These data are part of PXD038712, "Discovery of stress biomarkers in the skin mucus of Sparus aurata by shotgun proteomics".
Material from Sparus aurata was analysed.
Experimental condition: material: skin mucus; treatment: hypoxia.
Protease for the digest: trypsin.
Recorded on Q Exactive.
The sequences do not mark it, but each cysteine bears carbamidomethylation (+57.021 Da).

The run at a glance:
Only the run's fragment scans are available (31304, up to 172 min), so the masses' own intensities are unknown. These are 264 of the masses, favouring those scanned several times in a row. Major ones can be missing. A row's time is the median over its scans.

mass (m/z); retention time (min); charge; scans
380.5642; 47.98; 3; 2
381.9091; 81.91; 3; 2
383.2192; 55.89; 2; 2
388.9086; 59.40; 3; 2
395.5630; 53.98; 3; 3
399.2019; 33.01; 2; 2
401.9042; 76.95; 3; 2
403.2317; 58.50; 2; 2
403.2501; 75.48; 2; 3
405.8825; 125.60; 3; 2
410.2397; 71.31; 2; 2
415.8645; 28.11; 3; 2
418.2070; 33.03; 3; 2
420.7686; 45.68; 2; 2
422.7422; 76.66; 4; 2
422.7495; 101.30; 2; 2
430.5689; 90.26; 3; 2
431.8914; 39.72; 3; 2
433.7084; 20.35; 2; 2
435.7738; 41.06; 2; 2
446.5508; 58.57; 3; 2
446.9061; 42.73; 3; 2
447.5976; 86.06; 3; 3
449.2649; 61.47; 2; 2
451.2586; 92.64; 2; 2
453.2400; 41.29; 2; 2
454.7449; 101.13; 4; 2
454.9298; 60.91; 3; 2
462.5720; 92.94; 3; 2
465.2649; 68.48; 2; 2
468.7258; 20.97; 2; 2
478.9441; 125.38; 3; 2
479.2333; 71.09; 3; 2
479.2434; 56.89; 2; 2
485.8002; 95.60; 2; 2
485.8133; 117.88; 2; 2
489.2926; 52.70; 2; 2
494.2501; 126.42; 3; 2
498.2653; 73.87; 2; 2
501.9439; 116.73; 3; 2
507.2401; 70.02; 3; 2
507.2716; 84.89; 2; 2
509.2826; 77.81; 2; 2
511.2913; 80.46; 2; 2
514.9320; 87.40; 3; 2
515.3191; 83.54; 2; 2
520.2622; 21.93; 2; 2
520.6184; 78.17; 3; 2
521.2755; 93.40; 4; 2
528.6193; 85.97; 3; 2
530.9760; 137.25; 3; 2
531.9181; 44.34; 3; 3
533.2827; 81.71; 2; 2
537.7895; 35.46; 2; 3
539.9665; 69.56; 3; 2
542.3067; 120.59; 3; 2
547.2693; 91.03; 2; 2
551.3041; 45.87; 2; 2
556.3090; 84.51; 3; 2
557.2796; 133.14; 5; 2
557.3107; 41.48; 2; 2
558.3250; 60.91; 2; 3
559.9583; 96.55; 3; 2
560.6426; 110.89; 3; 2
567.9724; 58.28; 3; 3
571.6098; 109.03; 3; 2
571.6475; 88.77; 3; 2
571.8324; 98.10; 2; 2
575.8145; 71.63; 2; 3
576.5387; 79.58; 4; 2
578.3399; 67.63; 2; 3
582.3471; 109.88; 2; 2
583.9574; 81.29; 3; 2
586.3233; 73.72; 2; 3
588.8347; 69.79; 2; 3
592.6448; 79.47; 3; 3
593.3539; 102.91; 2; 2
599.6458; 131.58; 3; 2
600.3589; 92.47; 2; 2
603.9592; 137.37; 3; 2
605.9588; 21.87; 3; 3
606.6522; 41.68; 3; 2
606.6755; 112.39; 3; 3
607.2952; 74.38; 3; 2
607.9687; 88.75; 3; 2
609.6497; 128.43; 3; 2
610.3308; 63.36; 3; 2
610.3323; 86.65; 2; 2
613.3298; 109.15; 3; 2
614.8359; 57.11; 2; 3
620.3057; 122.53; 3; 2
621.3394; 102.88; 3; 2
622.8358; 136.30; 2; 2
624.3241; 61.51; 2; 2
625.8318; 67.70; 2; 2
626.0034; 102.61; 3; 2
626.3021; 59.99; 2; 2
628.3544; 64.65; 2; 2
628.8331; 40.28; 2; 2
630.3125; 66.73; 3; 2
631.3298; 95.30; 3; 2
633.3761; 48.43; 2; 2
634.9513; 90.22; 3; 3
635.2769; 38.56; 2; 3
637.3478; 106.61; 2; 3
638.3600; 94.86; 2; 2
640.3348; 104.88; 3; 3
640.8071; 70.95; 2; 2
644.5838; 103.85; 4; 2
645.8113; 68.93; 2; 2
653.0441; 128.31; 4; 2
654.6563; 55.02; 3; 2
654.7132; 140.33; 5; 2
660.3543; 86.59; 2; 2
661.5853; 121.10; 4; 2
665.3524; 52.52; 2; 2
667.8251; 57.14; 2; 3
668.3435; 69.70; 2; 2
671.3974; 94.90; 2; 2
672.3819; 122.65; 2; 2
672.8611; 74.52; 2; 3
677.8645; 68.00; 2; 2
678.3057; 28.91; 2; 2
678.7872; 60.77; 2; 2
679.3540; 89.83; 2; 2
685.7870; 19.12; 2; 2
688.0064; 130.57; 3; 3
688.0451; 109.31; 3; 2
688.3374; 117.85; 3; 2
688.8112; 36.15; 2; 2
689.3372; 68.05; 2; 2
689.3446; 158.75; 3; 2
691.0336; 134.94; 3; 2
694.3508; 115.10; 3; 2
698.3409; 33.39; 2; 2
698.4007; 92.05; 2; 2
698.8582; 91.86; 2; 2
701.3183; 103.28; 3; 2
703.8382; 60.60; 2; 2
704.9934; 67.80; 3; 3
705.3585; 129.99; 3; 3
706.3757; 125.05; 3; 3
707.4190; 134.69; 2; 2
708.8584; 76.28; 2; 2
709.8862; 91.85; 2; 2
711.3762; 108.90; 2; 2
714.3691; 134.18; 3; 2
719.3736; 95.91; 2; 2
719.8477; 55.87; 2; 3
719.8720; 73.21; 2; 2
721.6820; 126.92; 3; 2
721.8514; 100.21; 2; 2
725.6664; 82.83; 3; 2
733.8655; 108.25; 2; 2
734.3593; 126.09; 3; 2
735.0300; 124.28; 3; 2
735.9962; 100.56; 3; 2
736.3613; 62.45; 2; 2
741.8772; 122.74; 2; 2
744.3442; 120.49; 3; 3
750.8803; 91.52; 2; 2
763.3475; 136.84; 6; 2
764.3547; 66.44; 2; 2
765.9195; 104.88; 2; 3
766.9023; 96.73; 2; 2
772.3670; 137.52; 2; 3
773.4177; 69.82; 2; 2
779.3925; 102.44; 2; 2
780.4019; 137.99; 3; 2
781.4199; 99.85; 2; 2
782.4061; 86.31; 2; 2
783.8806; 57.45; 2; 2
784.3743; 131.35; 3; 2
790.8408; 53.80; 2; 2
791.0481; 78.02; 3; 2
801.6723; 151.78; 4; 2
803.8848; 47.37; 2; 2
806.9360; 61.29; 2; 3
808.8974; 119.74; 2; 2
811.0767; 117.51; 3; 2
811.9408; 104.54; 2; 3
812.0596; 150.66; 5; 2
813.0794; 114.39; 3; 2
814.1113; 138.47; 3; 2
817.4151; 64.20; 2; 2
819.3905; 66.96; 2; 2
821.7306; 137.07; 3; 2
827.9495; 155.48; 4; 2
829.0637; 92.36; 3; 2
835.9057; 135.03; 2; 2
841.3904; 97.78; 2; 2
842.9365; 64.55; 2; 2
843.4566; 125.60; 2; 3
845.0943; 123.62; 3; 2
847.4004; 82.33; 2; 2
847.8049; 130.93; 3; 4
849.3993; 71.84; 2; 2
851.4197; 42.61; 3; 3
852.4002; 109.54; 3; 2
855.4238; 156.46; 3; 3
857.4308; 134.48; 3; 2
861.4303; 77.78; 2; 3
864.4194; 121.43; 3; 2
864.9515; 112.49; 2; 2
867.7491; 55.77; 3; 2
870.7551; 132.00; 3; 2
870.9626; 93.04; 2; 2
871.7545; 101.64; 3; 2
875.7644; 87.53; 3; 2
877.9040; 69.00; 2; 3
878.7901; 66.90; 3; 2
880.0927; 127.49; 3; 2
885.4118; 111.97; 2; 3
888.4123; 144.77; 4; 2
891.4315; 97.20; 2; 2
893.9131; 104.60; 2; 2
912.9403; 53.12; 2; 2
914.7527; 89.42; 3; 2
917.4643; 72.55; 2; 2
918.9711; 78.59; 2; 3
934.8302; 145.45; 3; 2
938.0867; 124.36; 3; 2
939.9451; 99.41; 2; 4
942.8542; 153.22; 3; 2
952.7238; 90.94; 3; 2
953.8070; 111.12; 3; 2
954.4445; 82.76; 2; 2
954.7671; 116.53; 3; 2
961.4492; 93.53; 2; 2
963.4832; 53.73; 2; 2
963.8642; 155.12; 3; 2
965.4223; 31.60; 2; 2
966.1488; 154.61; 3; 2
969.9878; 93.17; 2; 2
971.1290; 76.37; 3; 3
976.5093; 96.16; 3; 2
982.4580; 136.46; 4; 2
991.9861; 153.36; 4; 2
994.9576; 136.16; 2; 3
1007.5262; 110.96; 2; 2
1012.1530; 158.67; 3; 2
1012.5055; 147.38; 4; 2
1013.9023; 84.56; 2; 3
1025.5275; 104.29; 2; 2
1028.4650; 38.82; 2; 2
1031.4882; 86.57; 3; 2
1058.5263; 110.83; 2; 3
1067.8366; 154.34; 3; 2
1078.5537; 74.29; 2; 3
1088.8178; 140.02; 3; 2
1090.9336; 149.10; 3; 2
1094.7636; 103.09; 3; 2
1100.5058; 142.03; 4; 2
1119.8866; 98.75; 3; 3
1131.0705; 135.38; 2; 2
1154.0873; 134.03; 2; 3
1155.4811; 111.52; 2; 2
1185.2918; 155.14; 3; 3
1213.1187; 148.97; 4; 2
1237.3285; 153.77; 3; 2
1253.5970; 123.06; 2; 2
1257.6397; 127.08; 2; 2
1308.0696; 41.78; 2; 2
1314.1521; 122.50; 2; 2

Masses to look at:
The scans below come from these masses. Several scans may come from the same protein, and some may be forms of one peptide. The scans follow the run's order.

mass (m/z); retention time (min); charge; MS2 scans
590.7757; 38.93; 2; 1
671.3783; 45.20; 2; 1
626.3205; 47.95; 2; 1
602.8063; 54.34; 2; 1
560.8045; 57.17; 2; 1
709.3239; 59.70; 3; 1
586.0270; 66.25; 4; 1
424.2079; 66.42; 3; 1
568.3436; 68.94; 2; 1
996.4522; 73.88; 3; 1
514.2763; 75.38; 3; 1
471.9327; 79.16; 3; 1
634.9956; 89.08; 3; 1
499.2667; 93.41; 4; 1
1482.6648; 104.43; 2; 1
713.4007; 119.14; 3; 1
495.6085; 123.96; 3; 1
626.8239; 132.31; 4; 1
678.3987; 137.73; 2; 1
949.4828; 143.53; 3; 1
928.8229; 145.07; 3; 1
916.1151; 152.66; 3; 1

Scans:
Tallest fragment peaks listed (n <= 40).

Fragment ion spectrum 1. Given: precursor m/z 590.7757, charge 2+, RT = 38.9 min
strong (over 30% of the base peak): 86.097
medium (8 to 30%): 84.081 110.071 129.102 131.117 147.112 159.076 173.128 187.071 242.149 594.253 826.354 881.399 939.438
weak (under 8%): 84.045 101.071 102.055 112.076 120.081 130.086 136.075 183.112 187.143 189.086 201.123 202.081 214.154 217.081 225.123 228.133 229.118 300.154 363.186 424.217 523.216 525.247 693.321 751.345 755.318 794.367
Rank 1: DAISTVACSEK (0.90)
Fragment matches: {"86.097": "imm L/I", "881.399": "y8", "129.102": "y1-18", "187.071": "b2", "84.081": "imm K-17", "594.253": "y5", "147.112": "y1", "159.076": "a2", "173.128": "int. IS-28", "84.045": "imm E-18", "201.123": "int. IS", "130.086": "y1-17", "794.367": "y7", "102.055": "imm E", "693.321": "y6", "523.216": "y4", "183.112": "int. IS-18", "300.154": "b3", "217.081": "int. SE", "189.086": "int. ST", "363.186": "y3"}
Probable co-eluting peptide: LQIASDENYK (2+, m/z 590.80): b2 242.149, y3 424.217, y6 755.318, y7 826.354, y8 939.438

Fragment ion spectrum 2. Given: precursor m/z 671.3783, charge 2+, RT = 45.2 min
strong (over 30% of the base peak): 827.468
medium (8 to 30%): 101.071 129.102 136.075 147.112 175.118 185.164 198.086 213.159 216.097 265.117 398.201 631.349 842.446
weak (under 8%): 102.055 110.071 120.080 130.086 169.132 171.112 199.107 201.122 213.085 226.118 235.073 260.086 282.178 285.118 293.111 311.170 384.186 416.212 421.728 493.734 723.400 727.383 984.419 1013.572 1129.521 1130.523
Rank 1: LSQSVPVGGTIQR (0.99)
Fragment matches: {"827.468": "y8", "101.071": "imm Q", "398.201": "b4-18", "175.118": "y1", "631.349": "y6", "216.097": "int. GGT", "198.086": "int. GGT-18", "1013.572": "y10", "311.170": "b3-18", "201.122": "b2", "416.212": "b4"}

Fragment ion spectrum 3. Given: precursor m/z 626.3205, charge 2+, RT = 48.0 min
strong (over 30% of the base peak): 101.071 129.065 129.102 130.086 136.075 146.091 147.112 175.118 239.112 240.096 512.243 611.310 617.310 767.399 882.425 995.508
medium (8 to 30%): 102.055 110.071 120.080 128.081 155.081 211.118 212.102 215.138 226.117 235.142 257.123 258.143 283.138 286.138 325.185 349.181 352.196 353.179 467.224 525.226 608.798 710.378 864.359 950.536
Rank 1: QQLDGVVYSSR (0.99)
Fragment matches: {"617.310": "p-18^2", "767.399": "y7", "611.310": "y5", "882.425": "y8", "240.096": "b2-17", "995.508": "y9", "512.243": "y4", "136.075": "imm Y", "239.112": "b2-18", "101.071": "a1", "175.118": "y1", "257.123": "b2", "349.181": "y3", "286.138": "int. LDG", "353.179": "b3-17", "467.224": "b4-18", "710.378": "y6", "525.226": "b5-17", "352.196": "b3-18"}

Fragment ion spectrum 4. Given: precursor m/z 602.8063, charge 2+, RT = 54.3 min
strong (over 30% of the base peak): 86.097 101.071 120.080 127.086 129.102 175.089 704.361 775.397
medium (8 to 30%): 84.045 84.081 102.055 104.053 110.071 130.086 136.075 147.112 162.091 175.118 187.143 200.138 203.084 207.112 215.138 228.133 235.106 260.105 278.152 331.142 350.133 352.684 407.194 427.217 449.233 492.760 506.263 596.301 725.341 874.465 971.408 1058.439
Rank 1: AMQVAPTVEMK (0.99)
Fragment matches: {"101.071": "imm Q", "704.361": "y6", "175.089": "a2", "775.397": "y7", "129.102": "y1-18", "331.142": "b3", "84.045": "imm E-18", "84.081": "imm K-17", "147.112": "y1", "203.084": "b2", "874.465": "y8", "104.053": "imm M", "492.760": "y9-18^2", "130.086": "y1-17", "427.217": "int. PTVE", "352.684": "y6^2", "102.055": "imm E", "278.152": "y2", "407.194": "y3", "506.263": "y4"}

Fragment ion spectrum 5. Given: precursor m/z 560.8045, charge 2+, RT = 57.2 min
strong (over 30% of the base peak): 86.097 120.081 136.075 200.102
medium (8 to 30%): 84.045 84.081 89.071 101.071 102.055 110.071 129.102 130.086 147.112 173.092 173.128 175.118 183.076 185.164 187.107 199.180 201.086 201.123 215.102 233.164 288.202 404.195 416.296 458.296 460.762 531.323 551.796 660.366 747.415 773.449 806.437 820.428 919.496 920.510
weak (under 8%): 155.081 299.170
Rank 1: AQVAFLQGER as its M+2 isotope (0.45); alternatively something unlisted (0.55)
Fragment matches: {"86.097": "imm L/I", "120.081": "imm F", "200.102": "b2", "183.076": "b2-17", "102.055": "imm E", "175.118": "y1", "820.428": "y7", "101.071": "imm Q", "919.496": "y8", "84.045": "imm E-18", "299.170": "b3"}

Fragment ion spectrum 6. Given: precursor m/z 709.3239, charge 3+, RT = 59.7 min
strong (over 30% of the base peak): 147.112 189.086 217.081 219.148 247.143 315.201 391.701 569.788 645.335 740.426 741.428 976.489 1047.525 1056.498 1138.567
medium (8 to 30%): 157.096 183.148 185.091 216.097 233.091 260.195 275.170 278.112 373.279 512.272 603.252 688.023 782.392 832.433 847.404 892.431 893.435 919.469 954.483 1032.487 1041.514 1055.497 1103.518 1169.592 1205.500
Rank 1: SEMSQTAEGSAAGSDNTELLK (0.90)
Fragment matches: {"976.489": "y9", "217.081": "b2", "1047.525": "y10", "147.112": "y1", "189.086": "a2", "919.469": "y8", "832.433": "y7", "260.195": "y2", "373.279": "y3", "216.097": "int. GSA"}

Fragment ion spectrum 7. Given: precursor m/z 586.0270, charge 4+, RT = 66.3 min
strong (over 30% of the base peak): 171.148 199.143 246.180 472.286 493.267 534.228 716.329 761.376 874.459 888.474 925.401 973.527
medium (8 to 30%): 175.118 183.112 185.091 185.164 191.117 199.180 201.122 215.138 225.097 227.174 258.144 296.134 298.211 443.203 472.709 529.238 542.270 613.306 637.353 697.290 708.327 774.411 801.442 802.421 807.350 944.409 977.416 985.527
Rank 1: FASHVAQGQELTQHEEECLK (0.90)
Fragment matches: {"944.409": "y7", "191.117": "a2", "542.270": "b5", "613.306": "b6", "807.350": "y6", "443.203": "b4", "708.327": "y11^2", "472.709": "y7^2"}

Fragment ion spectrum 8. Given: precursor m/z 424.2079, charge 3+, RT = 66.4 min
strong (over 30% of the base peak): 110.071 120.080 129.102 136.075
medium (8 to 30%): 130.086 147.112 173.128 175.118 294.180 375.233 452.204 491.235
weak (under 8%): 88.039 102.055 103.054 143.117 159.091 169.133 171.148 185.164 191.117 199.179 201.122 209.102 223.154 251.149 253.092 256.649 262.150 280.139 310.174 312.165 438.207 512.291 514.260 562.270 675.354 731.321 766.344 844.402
Rank 1: FAAHLEEYYK (0.99)
Fragment matches: {"120.080": "imm F", "110.071": "imm H", "136.075": "imm Y", "129.102": "y1-18", "147.112": "y1", "130.086": "y1-17", "491.235": "y7^2", "102.055": "imm E", "310.174": "y2", "262.150": "a3", "251.149": "int. HL", "209.102": "int. AH", "280.139": "int. AAH", "223.154": "int. HL-28", "844.402": "y6", "191.117": "a2", "731.321": "y5", "562.270": "y9^2"}

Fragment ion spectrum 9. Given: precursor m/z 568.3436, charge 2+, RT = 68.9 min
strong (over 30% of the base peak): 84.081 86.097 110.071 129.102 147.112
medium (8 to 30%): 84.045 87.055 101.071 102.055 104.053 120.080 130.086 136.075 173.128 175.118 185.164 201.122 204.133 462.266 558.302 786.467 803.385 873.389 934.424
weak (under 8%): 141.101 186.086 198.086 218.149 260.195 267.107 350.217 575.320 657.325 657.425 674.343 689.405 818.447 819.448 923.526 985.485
Rank 1: LVHELGLNLK (0.99)
Fragment matches: {"86.097": "imm L/I", "110.071": "imm H", "84.081": "imm K-17", "129.102": "y1-18", "147.112": "y1", "462.266": "y8^2", "130.086": "y1-17", "102.055": "imm E", "84.045": "imm E-18", "185.164": "a2", "87.055": "imm N", "786.467": "y7", "267.107": "int. HE", "657.425": "y6", "350.217": "b3", "260.195": "y2", "923.526": "y8"}

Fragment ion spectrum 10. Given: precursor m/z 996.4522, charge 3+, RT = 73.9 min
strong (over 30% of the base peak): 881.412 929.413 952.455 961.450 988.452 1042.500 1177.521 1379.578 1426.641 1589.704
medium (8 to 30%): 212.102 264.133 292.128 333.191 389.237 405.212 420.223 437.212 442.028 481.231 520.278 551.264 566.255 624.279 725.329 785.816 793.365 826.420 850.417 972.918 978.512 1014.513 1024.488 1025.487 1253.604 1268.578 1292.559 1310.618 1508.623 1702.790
Rank 1: KPETETDQLPNGPAESDSEPANQMSWK as its M+1 isotope (0.99)
Fragment matches: {"1042.500": "b9", "961.450": "y8", "1177.521": "y10", "1379.578": "y12", "929.413": "b8", "972.918": "y18^2", "481.231": "y8^2", "420.223": "y3", "1292.559": "y11", "1508.623": "y13", "1253.604": "b11", "566.255": "int. PNGPAE", "793.365": "y6", "551.264": "y4", "1025.487": "b9-17", "1024.488": "b9-18", "1014.513": "a9", "333.191": "y2", "1310.618": "b12", "437.212": "int. PNGPA", "212.102": "int. PN"}

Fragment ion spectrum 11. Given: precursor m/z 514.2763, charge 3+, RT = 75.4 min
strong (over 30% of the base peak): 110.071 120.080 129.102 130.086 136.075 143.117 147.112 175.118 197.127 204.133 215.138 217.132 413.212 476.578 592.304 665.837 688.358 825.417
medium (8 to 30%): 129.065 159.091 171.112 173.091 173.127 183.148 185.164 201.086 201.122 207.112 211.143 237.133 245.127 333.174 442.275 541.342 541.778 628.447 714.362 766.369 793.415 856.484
Rank 1: IPFTGSIHGGLQEGK (0.99)
Fragment matches: {"120.080": "imm F", "110.071": "imm H", "129.102": "y1-18", "217.132": "int. PF-28", "592.304": "y12^2", "688.358": "y7", "147.112": "y1", "204.133": "y2", "665.837": "y13^2", "143.117": "int. GL-28", "825.417": "y8", "476.578": "y14^3", "413.212": "y8^2", "130.086": "y1-17", "245.127": "int. PF", "201.122": "int. SI", "171.112": "int. GL", "714.362": "y14^2", "183.148": "a2", "541.778": "y11^2", "173.127": "int. SI-28", "333.174": "y3", "211.143": "b2"}

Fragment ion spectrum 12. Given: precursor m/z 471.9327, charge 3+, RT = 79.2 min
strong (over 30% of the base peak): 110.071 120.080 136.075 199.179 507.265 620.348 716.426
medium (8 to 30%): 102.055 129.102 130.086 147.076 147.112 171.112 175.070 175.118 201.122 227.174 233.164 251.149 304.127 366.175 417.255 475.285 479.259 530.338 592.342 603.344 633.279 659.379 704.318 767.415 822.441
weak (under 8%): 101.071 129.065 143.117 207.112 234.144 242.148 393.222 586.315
Rank 1: HLDIIYEINKR (0.99)
Fragment matches: {"136.075": "imm Y", "110.071": "imm H", "175.118": "y1", "479.259": "b4", "102.055": "imm E", "822.441": "y6", "659.379": "y5", "530.338": "y4", "366.175": "b3", "592.342": "b5", "417.255": "y3", "251.149": "b2"}

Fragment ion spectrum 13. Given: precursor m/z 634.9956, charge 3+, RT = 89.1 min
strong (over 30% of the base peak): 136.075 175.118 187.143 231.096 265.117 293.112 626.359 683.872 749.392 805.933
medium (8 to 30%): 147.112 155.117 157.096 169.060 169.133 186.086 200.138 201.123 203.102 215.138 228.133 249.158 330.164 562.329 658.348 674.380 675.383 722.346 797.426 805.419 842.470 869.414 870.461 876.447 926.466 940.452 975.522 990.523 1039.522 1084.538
Rank 1: YEIMDGAPVRGESIPIR (0.90)
Fragment matches: {"136.075": "imm Y", "805.933": "y15^2", "626.359": "y12^2", "749.392": "y14^2", "293.112": "b2", "265.117": "a2", "683.872": "y13^2", "175.118": "y1", "330.164": "int. ESI", "870.461": "y16^2", "562.329": "y10^2", "201.123": "int. SI", "797.426": "y15-17^2"}

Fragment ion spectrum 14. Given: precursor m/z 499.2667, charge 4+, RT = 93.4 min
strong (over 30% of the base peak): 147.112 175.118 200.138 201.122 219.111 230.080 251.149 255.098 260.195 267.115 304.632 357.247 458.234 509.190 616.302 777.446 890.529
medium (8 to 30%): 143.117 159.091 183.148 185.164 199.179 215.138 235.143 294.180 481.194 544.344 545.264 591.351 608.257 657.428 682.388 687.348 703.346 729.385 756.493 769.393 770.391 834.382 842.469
Rank 1: RVSDSAIIHTTMGDIHIK (0.90)
Fragment matches: {"147.112": "y1", "260.195": "y2", "458.234": "b4", "616.302": "b6", "545.264": "b5", "842.469": "b8", "682.388": "y6", "729.385": "b7"}

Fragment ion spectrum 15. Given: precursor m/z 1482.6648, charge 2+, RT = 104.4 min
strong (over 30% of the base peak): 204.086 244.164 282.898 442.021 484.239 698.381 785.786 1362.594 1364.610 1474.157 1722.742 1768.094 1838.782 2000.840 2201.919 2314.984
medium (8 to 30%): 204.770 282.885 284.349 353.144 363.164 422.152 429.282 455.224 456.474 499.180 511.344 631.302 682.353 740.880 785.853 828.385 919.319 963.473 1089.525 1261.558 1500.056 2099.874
Rank 1: none found

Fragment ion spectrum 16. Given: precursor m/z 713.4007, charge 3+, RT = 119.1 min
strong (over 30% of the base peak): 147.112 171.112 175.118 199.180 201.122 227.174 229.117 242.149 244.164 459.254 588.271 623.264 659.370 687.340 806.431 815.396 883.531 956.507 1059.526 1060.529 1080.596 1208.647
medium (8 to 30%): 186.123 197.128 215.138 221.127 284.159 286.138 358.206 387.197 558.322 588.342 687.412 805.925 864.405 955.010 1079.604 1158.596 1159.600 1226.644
Rank 1: LITSIGDIVNNDPVVGDRLK (0.90)
Fragment matches: {"199.180": "a2", "883.531": "y8", "227.174": "b2", "147.112": "y1", "956.507": "y18^2", "806.431": "y15^2 M+1", "588.342": "y5", "805.925": "y15^2", "687.412": "y6", "1226.644": "y11", "286.138": "int. IGD"}

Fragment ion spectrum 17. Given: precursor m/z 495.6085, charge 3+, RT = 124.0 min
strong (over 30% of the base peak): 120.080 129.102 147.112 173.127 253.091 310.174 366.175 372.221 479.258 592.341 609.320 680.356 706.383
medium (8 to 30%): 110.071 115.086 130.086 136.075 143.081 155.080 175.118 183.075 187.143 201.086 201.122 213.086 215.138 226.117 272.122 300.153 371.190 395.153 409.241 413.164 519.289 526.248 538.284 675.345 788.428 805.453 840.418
Rank 1: DHLLLNVAAEVYK (0.99)
Fragment matches: {"479.258": "b4", "366.175": "b3", "310.174": "y2", "680.356": "y6", "609.320": "y5", "706.383": "b6", "129.102": "y1-18", "592.341": "b5", "147.112": "y1", "253.091": "b2", "136.075": "imm Y", "788.428": "b7-17", "130.086": "y1-17", "110.071": "imm H", "201.086": "int. AE", "409.241": "y3", "272.122": "int. AAE", "300.153": "int. AEV", "143.081": "int. AA", "538.284": "y4", "115.086": "int. AA-28", "371.190": "int. VAAE", "183.075": "int. AE-18", "805.453": "b7"}

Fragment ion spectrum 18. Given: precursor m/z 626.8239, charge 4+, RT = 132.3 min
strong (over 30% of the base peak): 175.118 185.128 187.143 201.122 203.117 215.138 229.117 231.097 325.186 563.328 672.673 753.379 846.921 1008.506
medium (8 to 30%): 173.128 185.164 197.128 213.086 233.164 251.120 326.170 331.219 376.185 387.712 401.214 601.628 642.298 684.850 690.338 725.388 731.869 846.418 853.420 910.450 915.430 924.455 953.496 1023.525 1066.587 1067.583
Rank 1: VEFLPVQWHTALHGDATGVDRR (0.90)
Fragment matches: {"229.117": "b2", "201.122": "a2", "175.118": "y1", "672.673": "y18^3", "753.379": "y14^2", "1008.506": "y18^2", "846.921": "y15^2 M+1", "185.128": "int. AL", "325.186": "int. PVQ", "197.128": "int. PV", "684.850": "y13^2", "846.418": "y15^2", "910.450": "y16^2", "376.185": "b3", "331.219": "y2", "387.712": "y7^2"}

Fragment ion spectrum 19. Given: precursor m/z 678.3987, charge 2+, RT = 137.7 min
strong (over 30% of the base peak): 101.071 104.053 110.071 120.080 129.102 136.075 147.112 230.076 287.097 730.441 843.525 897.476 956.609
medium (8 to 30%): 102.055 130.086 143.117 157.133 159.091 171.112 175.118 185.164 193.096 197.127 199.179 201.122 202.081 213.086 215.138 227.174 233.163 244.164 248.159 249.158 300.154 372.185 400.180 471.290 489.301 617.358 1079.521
Rank 1: NDGLLLLQQLTK (0.99)
Fragment matches: {"230.076": "b2", "129.102": "y1-18", "287.097": "b3", "956.609": "y8", "843.525": "y7", "147.112": "y1", "730.441": "y6", "101.071": "imm Q", "130.086": "y1-17", "400.180": "b4", "617.358": "y5", "248.159": "y2", "202.081": "a2", "372.185": "a4", "489.301": "y4", "471.290": "y4-18"}

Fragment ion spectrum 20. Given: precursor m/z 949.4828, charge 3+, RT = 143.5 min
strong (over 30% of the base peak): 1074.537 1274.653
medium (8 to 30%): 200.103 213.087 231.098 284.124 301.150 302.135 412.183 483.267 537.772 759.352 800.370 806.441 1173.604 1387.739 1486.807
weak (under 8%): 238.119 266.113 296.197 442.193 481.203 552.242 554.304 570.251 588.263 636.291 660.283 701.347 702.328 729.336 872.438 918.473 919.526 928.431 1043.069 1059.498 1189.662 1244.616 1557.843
Rank 1: ETAQSALGSDVTEAVITVPFEFAHAQK (0.99)
Fragment matches: {"1074.537": "y9", "1274.653": "y11", "1387.739": "y12", "1173.604": "y10", "483.267": "y4", "537.772": "y9^2", "200.103": "int. AQ", "1486.807": "y13", "284.124": "b3-18", "213.087": "b2-18", "301.150": "int. TAQ", "302.135": "b3", "231.098": "b2", "412.183": "b4-18", "701.347": "b7", "1557.843": "y14", "729.336": "int. PFEFAH", "570.251": "b6-18", "554.304": "y5", "588.263": "b6", "1059.498": "b11"}

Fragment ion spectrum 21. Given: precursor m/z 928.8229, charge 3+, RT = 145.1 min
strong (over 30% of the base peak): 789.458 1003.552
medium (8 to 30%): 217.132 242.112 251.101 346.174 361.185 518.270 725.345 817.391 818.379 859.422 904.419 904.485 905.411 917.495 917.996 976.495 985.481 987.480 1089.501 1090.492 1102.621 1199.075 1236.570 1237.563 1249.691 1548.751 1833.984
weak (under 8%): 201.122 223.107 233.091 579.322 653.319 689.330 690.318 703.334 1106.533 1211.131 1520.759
Rank 1: none found

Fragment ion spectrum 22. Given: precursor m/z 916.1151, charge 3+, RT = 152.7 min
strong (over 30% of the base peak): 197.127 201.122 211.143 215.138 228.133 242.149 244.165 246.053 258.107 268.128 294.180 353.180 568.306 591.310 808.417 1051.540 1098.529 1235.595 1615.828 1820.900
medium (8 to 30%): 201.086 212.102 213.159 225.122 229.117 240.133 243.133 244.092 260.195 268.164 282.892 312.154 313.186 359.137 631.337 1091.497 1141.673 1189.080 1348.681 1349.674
Rank 1: ELQDGDAGMTLPGILHFIQYEWGR (0.60); alternatively something unlisted (0.40)
Fragment matches: {"1615.828": "y13", "808.417": "y13^2", "215.138": "a2", "1098.529": "y8", "1235.595": "y9", "353.180": "b3-18", "1349.674": "y10 M+1", "243.133": "b2", "244.092": "int. GDA", "1348.681": "y10", "268.164": "int. LPG", "225.122": "b2-18"}

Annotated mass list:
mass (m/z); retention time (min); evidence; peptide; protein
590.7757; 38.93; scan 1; DAISTVACSEK; PPWD1
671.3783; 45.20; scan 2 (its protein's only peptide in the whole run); LSQSVPVGGTIQR; trypsin (A0A671UF07) (rests on one peptide)
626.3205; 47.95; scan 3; QQLDGVVYSSR; RNLS
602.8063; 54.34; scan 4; AMQVAPTVEMK; PPWD1
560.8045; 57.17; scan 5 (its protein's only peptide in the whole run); AQVAFLQGER as its M+2 isotope (only a guess); STRN4, if the peptide is right (rests on one peptide)
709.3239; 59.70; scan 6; SEMSQTAEGSAAGSDNTELLK; USO1
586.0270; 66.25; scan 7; FASHVAQGQELTQHEEECLK; Si:ch211-210b2.2 (A0A671TK12)
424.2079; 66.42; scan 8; FAAHLEEYYK; PYGM
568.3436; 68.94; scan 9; LVHELGLNLK; ETHE1
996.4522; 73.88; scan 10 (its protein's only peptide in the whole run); KPETETDQLPNGPAESDSEPANQMSWK as its M+1 isotope; STRN4 (rests on one peptide)
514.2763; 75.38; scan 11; IPFTGSIHGGLQEGK; Galectin (A0A671VTX0)
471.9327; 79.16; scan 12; HLDIIYEINKR; PYGM
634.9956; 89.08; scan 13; YEIMDGAPVRGESIPIR; VPS26B
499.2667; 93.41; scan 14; RVSDSAIIHTTMGDIHIK; PPWD1
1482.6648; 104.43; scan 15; no label; -
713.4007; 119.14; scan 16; LITSIGDIVNNDPVVGDRLK; PYGM
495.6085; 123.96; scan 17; DHLLLNVAAEVYK; Si:ch211-210b2.2 (A0A671TK12)
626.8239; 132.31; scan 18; VEFLPVQWHTALHGDATGVDRR; SEC23IP
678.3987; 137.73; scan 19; NDGLLLLQQLTK; USO1
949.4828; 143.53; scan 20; ETAQSALGSDVTEAVITVPFEFAHAQK; HSPA14
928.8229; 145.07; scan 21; no label; -
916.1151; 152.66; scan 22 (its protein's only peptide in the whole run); ELQDGDAGMTLPGILHFIQYEWGR (uncertain); STRN4, if the peptide is right (rests on one peptide)

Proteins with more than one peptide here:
- Scans 1, 4 and 14: 3 peptides of peptidylprolyl isomerase (PPWD1, A0A671WNU3). These scans cover residues 190-200, 414-424 and 491-508 of its 648 residues.
- Scans 6 and 19: 2 peptides of General vesicular transport factor p115 (USO1, A0A671WUZ8). These scans cover residues 206-217 and 789-809 of its 980 residues.
- Scans 7 and 17: 2 peptides of Si:ch211-210b2.2 (LOC115569421, A0A671TK12). These scans cover residues 430-449 and 499-511 of its 918 residues.
- Scans 8, 12 and 16: 3 peptides of Alpha-1,4 glucan phosphorylase (PYGM, A0A671VHS9). These scans cover residues 400-410, 546-555 and 623-642 of its 864 residues.